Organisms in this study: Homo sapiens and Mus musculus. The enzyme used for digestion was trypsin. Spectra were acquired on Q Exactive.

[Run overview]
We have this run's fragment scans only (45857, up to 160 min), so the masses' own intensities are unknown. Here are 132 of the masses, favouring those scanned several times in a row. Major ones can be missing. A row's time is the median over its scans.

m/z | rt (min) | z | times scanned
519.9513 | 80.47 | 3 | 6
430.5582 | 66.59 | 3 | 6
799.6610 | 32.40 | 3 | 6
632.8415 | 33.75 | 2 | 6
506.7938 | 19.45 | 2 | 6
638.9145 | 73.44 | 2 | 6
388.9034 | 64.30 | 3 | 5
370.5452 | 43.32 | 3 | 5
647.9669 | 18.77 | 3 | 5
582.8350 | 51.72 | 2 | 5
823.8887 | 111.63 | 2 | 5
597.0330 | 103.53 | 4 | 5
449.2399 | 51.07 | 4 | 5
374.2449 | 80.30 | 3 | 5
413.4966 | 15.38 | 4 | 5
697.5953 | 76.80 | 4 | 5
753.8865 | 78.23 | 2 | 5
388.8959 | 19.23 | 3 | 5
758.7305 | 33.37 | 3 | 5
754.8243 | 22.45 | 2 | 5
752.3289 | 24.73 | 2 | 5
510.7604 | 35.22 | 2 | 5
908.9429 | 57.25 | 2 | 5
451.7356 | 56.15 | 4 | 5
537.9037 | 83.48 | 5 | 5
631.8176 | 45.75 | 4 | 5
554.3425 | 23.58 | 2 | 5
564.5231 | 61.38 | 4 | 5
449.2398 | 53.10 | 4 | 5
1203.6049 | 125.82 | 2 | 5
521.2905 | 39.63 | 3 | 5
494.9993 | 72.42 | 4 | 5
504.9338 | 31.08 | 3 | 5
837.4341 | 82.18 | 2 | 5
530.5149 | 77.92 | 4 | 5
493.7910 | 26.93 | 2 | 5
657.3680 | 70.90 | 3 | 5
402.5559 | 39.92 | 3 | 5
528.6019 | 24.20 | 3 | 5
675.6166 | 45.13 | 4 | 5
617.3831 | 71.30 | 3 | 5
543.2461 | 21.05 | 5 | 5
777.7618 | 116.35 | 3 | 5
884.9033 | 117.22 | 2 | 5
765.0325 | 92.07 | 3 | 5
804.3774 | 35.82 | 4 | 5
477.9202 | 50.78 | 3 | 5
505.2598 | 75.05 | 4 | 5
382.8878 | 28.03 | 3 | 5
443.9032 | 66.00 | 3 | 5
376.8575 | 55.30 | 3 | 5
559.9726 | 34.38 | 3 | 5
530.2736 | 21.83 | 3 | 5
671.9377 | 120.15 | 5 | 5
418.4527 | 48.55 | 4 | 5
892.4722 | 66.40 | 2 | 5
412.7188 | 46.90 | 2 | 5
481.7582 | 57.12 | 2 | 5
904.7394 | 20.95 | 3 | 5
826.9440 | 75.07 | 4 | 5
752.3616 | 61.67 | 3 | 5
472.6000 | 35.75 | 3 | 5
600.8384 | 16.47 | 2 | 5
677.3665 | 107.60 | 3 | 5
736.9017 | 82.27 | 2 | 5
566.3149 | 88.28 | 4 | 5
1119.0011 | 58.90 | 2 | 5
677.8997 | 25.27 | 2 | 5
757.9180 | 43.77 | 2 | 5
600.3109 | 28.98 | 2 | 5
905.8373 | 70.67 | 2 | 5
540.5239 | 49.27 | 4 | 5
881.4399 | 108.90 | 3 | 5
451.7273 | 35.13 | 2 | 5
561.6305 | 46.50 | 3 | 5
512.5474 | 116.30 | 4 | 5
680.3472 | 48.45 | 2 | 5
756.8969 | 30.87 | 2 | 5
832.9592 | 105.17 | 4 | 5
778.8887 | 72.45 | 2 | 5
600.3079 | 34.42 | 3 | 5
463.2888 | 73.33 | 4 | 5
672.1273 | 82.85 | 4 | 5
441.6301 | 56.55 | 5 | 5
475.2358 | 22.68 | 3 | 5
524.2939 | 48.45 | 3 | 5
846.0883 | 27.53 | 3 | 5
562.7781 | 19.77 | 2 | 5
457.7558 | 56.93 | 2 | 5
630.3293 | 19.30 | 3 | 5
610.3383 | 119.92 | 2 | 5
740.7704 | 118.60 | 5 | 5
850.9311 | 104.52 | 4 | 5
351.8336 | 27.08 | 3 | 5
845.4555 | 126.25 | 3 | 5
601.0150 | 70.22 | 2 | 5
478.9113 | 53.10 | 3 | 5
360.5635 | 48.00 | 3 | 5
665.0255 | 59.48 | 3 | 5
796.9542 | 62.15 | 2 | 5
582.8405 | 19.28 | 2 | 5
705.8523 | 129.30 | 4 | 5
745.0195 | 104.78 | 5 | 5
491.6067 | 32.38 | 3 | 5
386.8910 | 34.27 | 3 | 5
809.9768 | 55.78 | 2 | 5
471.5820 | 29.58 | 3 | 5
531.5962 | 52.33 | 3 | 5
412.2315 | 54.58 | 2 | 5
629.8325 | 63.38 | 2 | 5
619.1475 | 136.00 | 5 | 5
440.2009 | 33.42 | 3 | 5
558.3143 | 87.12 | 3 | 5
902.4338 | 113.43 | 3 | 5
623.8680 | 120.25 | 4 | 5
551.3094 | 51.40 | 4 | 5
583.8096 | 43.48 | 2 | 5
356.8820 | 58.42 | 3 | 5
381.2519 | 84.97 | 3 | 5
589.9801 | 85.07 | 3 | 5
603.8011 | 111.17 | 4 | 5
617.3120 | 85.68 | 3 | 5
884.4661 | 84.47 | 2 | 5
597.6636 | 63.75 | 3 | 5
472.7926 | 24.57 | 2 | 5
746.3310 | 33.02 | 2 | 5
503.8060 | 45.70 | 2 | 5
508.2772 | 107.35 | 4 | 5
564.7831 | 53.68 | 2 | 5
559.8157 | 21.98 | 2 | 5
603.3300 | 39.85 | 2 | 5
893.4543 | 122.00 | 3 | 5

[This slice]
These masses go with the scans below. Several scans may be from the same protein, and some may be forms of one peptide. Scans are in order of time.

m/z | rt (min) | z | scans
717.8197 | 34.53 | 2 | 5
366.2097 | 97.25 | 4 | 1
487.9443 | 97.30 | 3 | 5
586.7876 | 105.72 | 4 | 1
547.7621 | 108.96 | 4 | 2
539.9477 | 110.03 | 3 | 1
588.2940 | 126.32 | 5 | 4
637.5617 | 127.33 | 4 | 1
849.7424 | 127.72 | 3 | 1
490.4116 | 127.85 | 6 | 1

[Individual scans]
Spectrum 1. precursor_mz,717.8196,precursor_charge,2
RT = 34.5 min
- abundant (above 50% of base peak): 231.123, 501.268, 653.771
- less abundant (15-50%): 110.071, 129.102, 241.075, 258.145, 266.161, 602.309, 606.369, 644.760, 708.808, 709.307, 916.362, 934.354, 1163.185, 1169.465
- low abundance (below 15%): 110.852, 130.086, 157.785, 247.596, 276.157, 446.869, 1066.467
ID: KHCDDSFTPQEK 99%
Peak assignments:
y2 +EK: 276.157
y4 +PQ: 501.268
y5 +T: 602.309
y9: 1066.467
y10 +C: 1169.465
y11++ +H: 653.771
b2 +KH: 266.161
b8: 934.354
b11++ +PQE: 644.760
y1-H2O: 129.102
y1-NH3: 130.086
y2-H2O: 258.145
b8-H2O: 916.362
prec-H2O++: 708.808
prec-NH3++: 709.307
internal HC: 241.075
immonium H: 110.071

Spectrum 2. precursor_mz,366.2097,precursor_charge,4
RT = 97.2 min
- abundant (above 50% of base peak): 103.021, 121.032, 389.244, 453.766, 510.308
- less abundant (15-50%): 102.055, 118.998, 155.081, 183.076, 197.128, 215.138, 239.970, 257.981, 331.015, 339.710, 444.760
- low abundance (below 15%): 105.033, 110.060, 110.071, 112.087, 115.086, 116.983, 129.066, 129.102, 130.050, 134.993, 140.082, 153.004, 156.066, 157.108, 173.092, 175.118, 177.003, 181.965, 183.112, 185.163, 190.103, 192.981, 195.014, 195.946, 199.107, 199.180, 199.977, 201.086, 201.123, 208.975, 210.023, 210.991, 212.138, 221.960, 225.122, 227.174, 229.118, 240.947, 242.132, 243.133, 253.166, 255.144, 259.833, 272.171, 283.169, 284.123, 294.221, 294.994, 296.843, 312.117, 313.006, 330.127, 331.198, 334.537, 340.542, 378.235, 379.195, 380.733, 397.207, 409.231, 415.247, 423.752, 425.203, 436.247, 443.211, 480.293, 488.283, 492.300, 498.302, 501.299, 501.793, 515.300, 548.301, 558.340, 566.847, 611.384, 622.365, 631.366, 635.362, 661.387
ID: EAEILEVLRHPR 99%
Peak assignments:
y1 +R: 175.118
y2 +P: 272.171
y3 +H: 409.231
y4++ +R: 283.169
y5++ +L: 339.710
y6++ +V: 389.244
y6+++: 259.833
y7++ +E: 453.766
y8++ +L: 510.308
y8+++: 340.542
y9++ +I: 566.847
y9+++: 378.235
y10++ +E: 631.366
b2 +EA: 201.086
b3 +E: 330.127
b4 +I: 443.211
y1-H2O: 157.108
y2-NH3: 255.144
y4-NH3: 548.301
y5-NH3: 661.387
y5-NH3++: 331.198
y6-NH3++: 380.733
y7-H2O++: 444.760
y8-H2O++: 501.299
y8-NH3++: 501.793
y9-NH3++: 558.340
y10-H2O++: 622.365
b2-H2O: 183.076
b3-H2O: 312.117
b4-H2O: 425.203
a1: 102.055
a2: 173.092
internal IL-CO: 199.180
internal EV-CO: 201.123
internal EI-CO: 215.138
internal EI-H2O: 225.122
internal IL: 227.174
internal EV: 229.118
internal EI: 243.133
internal EVLR: 498.302
immonium H: 110.071
immonium R-NH3: 112.087

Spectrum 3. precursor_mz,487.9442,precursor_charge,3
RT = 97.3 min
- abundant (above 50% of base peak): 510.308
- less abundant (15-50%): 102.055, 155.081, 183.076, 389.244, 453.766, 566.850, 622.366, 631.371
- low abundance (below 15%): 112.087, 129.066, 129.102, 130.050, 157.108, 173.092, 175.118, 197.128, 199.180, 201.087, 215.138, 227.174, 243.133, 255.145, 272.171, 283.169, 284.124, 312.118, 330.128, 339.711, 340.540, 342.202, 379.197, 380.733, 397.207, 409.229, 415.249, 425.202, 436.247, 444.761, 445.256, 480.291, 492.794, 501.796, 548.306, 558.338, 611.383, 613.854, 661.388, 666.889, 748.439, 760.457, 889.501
The same neutral mass as scan 2, in a different charge state and at about the same time. Shared peaks include that scan's y3, y4++, y5++, y6++, y7++, y8++, y9++ and y10++.
ID: EAEILEVLRHPR 99%
Peak assignments:
y1 +R: 175.118
y2 +P: 272.171
y3 +H: 409.229
y4++ +R: 283.169
y5++ +L: 339.711
y6++ +V: 389.244
y7++ +E: 453.766
y8++ +L: 510.308
y9++ +I: 566.850
y10++ +E: 631.371
y11++ +A: 666.889
b2 +EA: 201.087
b3 +E: 330.128
y1-H2O: 157.108
y2-NH3: 255.145
y4-NH3: 548.306
y5-NH3: 661.388
y6-NH3: 760.457
y6-NH3++: 380.733
y7-NH3: 889.501
y7-H2O++: 444.761
y7-NH3++: 445.256
y8-NH3++: 501.796
y9-NH3++: 558.338
y10-H2O++: 622.366
b2-H2O: 183.076
b3-H2O: 312.118
b4-H2O: 425.202
a1: 102.055
a2: 173.092
internal IL-CO: 199.180
internal EI-CO: 215.138
internal IL: 227.174
internal EI: 243.133
internal LEV: 342.202
immonium R-NH3: 112.087

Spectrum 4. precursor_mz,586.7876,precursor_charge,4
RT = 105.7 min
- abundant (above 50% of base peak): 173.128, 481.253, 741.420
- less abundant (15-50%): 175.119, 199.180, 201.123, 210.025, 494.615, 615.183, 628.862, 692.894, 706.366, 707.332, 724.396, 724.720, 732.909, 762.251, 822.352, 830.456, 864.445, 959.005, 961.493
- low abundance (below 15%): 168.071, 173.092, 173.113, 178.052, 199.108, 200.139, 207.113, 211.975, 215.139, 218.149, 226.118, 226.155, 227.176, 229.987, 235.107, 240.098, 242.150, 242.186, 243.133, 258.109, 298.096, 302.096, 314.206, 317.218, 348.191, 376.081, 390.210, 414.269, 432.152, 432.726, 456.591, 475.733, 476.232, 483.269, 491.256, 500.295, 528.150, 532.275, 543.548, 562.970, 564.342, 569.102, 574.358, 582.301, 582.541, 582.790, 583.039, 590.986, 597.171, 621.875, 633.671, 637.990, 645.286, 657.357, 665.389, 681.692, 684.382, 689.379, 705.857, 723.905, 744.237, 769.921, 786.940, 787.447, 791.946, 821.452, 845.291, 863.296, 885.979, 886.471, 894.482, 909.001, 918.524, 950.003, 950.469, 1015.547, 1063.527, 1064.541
ID: HC(+57.02)DDSFTPQEKLWQQLRR 99%
Peak assignments:
y1 +R: 175.119
y7++: 500.295
y8++ +K: 564.342
y9++ +E: 628.862
y10++ +Q: 692.894
y11++ +P: 741.420
y11+++: 494.615
y12++ +T: 791.946
y14++ +SF: 909.001
b2 +HC(+57.02): 298.096
b4 +DD: 528.150
b5 +S: 615.183
b6 +F: 762.251
b7 +T: 863.296
b7++: 432.152
y10-NH3++: 684.382
y11-NH3++: 732.909
b5-H2O: 597.171
b6-H2O: 744.237
b7-H2O: 845.291
Likely co-fragmented peptide: TAKLQDFKSFLLKDSETSQR [z=4] - b2 173.092, y3 390.210, b4 414.269, y4 491.256, b6 657.357, y6 707.332, y7 822.352

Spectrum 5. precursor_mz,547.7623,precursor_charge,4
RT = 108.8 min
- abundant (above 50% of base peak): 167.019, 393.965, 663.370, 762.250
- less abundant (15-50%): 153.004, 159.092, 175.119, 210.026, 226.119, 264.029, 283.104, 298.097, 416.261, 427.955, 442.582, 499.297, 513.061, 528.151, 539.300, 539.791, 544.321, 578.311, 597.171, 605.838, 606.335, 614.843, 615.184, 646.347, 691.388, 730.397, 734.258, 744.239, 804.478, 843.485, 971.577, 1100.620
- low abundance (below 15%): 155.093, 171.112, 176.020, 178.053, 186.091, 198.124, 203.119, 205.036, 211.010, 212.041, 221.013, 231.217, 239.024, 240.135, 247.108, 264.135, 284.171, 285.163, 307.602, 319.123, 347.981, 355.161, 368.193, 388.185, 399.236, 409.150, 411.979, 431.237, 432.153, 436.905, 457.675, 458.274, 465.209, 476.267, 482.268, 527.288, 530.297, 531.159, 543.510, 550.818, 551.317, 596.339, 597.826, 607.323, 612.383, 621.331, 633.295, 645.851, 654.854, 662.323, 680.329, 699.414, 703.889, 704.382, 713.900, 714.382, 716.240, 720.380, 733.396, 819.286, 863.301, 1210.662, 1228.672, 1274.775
Relative to scan 4, this peptide measures about 156.10 Da lighter. Shared peaks include that scan's b2, b4, b5, b6, b7, b7++ and y1. Shifted by that mass, divided by the ion's charge: that scan's y9++ to 550.818 (y8++ here), y10++ to 614.843 (y9++ here), y11++ to 663.370 (y10++ here), y11+++ to 442.582 (y10+++ here), y12++ to 713.900 (y11++ here).
ID: HC(+57.02)DDSFTPQEKLWQQLR 99%
Peak assignments:
y1 +R: 175.119
y3 +QL: 416.261
y4 +Q: 544.321
y5 +W: 730.397
y6 +L: 843.485
y7 +K: 971.577
y8 +E: 1100.620
y8++: 550.818
y9 +Q: 1228.672
y9++: 614.843
y10++ +P: 663.370
y10+++: 442.582
y11++ +T: 713.900
y11+++: 476.267
b2 +HC(+57.02): 298.097
b4 +DD: 528.151
b5 +S: 615.184
b6 +F: 762.250
b7 +T: 863.301
b7++: 432.153
y3-NH3: 399.236
y4-NH3: 527.288
y9-H2O: 1210.662
y9-H2O++: 605.838
y9-NH3++: 606.335
y10-NH3++: 654.854
b5-H2O: 597.171
b6-H2O: 744.239
a6: 734.258
prec-NH3++++: 543.510
internal PQ-CO: 198.124
internal PQ: 226.119
internal PQE: 355.161
internal PQEKL: 596.339
immonium W: 159.092
y8++ 13C: 551.317

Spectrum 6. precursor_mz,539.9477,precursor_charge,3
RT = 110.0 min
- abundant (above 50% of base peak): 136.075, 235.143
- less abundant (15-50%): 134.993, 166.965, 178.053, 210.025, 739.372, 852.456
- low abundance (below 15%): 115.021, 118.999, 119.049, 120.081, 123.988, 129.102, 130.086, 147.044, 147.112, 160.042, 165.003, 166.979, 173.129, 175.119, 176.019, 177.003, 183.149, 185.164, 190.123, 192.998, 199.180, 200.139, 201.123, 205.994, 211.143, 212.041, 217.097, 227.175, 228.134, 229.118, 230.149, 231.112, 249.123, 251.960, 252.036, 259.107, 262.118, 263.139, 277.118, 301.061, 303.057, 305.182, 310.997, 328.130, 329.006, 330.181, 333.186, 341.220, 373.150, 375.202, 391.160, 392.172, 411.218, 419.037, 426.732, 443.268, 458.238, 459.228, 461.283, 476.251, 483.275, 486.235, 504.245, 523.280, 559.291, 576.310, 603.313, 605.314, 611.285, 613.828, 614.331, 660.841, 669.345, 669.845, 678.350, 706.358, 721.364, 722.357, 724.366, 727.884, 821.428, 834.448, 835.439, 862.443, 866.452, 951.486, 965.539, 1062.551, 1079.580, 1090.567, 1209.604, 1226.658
ID: YVEFNLLYDRGTK 99%
Peak assignments:
y1 +K: 147.112
y3 +GT: 305.182
y4 +R: 461.283
y5 +D: 576.310
y6 +Y: 739.372
y7 +L: 852.456
y7++: 426.732
y8 +L: 965.539
y8++: 483.275
y9 +N: 1079.580
y10 +F: 1226.658
y10++: 613.828
y11++ +E: 678.350
y12++ +V: 727.884
b2 +YV: 263.139
y1-H2O: 129.102
y1-NH3: 130.086
y2-H2O: 230.149
y4-H2O: 443.268
y6-H2O: 721.364
y7-H2O: 834.448
y9-NH3: 1062.551
y10-NH3++: 605.314
y11-H2O++: 669.345
a2: 235.143
internal LL-CO: 199.180
internal NL-CO: 200.139
internal VE-CO: 201.123
internal LL: 227.175
internal NL: 228.134
internal VE: 229.118
internal EF-CO: 249.123
internal EF-H2O: 259.107
internal FN: 262.118
internal EF: 277.118
internal NLL: 341.220
internal EFN-H2O: 373.150
internal FNL: 375.202
internal EFN: 391.160
internal EFNL: 504.245
immonium F: 120.081
immonium Y: 136.075
y10++ 13C: 614.331
y11-H2O++ 13C: 669.845

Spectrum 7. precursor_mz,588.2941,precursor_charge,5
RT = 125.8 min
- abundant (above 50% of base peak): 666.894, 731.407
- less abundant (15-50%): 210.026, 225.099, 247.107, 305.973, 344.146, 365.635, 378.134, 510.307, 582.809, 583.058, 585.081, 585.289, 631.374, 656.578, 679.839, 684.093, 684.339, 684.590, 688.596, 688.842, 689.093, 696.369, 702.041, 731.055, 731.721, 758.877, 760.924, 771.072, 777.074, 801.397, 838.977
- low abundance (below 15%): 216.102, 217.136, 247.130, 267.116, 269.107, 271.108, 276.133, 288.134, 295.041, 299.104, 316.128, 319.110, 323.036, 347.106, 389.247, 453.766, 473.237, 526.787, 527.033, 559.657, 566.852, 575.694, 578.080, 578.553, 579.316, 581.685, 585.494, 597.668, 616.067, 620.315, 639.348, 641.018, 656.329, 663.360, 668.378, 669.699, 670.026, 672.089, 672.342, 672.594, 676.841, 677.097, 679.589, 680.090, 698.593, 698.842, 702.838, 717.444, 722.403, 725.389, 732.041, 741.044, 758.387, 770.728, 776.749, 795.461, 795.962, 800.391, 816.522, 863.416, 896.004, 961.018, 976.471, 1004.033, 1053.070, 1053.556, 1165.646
Compared with scan 3, this peptide measures about 1475.62 Da heavier. Shared peaks include that scan's y6++, y7++, y8++, y9++, y10++ and y11++.
ID: WEYMHSPSENSKEAEILEVLRHPR 99%
Peak assignments:
y6++: 389.247
y7++ +E: 453.766
y8++ +L: 510.307
y9++ +I: 566.852
y10++ +E: 631.374
y11++ +A: 666.894
y12++ +E: 731.407
y13++ +K: 795.461
y14++ +S: 838.977
y14+++: 559.657
y15++ +N: 896.004
y15+++: 597.668
y17++ +SE: 1004.033
y17+++: 669.699
y18+++ +P: 702.041
y19+++ +S: 731.055
y20+++ +H: 776.749
b2 +WE: 316.128
y12-H2O++: 722.403
a2: 288.134
y13++ 13C: 795.962

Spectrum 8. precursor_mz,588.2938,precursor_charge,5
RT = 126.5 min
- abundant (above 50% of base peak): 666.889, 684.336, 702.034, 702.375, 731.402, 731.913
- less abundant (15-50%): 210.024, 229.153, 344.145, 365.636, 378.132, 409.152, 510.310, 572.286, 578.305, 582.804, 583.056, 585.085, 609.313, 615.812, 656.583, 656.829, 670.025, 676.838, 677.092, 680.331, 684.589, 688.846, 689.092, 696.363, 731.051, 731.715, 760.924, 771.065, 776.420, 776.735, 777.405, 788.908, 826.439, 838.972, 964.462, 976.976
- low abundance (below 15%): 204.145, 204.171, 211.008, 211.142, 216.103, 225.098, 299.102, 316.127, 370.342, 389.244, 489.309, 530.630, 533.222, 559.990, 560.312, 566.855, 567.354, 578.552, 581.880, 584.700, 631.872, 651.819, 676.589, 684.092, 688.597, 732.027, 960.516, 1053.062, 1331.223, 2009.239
The same precursor as scan 7. Recurring here: that scan's y8++, y9++, y11++, y12++, y14++, y18+++, y19+++ and y20+++.
ID: WEYMHSPSENSKEAEILEVLRHPR 90%
Peak assignments:
y6++: 389.244
y8++ +LE: 510.310
y9++ +I: 566.855
y11++ +AE: 666.889
y12++ +E: 731.402
y14++ +SK: 838.972
y16++ +EN: 960.516
y18+++ +PS: 702.034
y19+++ +S: 731.051
y20+++ +H: 776.735
b2 +WE: 316.127
y9++ 13C: 567.354

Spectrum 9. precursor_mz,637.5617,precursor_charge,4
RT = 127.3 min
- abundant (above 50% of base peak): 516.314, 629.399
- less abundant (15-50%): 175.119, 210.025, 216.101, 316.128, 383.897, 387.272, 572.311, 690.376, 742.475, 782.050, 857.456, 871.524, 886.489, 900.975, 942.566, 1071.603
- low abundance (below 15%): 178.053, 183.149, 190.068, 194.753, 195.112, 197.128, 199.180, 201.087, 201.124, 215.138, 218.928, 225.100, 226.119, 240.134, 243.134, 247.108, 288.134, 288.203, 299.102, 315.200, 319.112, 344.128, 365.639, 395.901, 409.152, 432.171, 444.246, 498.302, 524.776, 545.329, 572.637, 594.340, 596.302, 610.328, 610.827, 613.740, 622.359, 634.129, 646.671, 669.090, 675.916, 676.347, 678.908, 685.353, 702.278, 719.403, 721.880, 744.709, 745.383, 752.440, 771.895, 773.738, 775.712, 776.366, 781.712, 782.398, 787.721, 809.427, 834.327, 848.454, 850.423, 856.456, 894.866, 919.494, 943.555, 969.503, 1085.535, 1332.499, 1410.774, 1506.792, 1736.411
Compared with scan 8, this peptide measures about 390.21 Da lighter. Shared peaks include scan 8's b2. Shifted by that mass, divided by the ion's charge: that scan's y8++ to 315.200 (y5++ here), y20+++ to 646.671 (y17+++ here).
ID: WEYMHSPSENSKEAEILEVLR 99%
Peak assignments:
y1 +R: 175.119
y2 +L: 288.203
y3 +V: 387.272
y4 +E: 516.314
y5 +L: 629.399
y5++: 315.200
y6 +I: 742.475
y7 +E: 871.524
y8 +A: 942.566
y9 +E: 1071.603
y15++: 857.456
y16++ +S: 900.975
y17++ +H: 969.503
y17+++: 646.671
y19+++ +YM: 744.709
y20+++ +E: 787.721
b2 +WE: 316.128
b6: 834.327
y4-H2O: 498.302
y15-H2O++: 848.454
b15-NH3++: 894.866
a2: 288.134
internal EA: 201.087
internal EI-CO: 215.138
internal HS: 225.100
internal EI: 243.134
internal YMH: 432.171

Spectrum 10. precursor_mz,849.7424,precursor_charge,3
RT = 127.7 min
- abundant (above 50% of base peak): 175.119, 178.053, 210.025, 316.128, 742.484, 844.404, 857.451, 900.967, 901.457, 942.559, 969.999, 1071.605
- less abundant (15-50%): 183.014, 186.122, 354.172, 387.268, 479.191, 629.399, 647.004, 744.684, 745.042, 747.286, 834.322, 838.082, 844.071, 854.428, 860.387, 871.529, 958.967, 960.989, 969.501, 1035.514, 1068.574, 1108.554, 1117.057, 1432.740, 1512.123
Same neutral mass as scan 9, at another charge and at about the same time. The peaks in common include that scan's y5, y6, y7, y8, y9, y15++, y16++ and y17++.
ID: WEYMHSPSENSKEAEILEVLR 99%
Peak assignments:
y1 +R: 175.119
y3 +VL: 387.268
y5 +LE: 629.399
y6 +I: 742.484
y7 +E: 871.529
y8 +A: 942.559
y9 +E: 1071.605
y15++: 857.451
y16++ +S: 900.967
y17++ +H: 969.501
b2 +WE: 316.128
b3 +Y: 479.191
b5 +MH: 747.286
b6 +S: 834.322
y17-NH3++: 960.989
prec-NH3+++: 844.071
prec-NH3+++ 13C: 844.404

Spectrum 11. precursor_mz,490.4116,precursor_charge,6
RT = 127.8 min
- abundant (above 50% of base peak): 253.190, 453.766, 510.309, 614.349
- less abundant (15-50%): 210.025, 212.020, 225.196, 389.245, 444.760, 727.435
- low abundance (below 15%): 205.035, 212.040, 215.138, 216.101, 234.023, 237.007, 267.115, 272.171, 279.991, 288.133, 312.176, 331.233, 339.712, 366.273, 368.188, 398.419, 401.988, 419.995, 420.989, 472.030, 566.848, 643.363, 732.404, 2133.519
The same neutral mass as scan 8, at another charge. The peaks in common include that scan's y6++, y8++ and y9++.
ID: WEYMHSPSENSKEAEILEVLRHPR 90%
Peak assignments:
y2 +PR: 272.171
y5++ +LRH: 339.712
y6++ +V: 389.245
y7++ +E: 453.766
y8++ +L: 510.309
y9++ +I: 566.848
y7-H2O++: 444.760
a2: 288.133

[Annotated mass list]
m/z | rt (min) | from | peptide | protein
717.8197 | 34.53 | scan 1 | KHCDDSFTPQEK | CPOX
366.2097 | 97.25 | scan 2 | EAEILEVLRHPR | CPOX
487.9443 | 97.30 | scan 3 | EAEILEVLRHPR | CPOX
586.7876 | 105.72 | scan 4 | HC(+57.02)DDSFTPQEKLWQQLRR | CPOX
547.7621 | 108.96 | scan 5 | HC(+57.02)DDSFTPQEKLWQQLR | CPOX
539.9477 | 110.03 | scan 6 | YVEFNLLYDRGTK | CPOX
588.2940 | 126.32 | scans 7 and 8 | WEYMHSPSENSKEAEILEVLRHPR | CPOX
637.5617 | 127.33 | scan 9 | WEYMHSPSENSKEAEILEVLR | CPOX
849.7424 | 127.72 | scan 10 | WEYMHSPSENSKEAEILEVLR | CPOX
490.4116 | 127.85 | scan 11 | WEYMHSPSENSKEAEILEVLRHPR | CPOX

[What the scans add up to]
- Scans 1, 2, 3, 4, 5, 6, 7, 8, 9, 10 and 11: 7 peptides of Oxygen-dependent coproporphyrinogen-III oxidase, mitochondrial (CPOX, P36551). These scans cover residues 371-389, 392-404 and 427-450 of its 454 residues.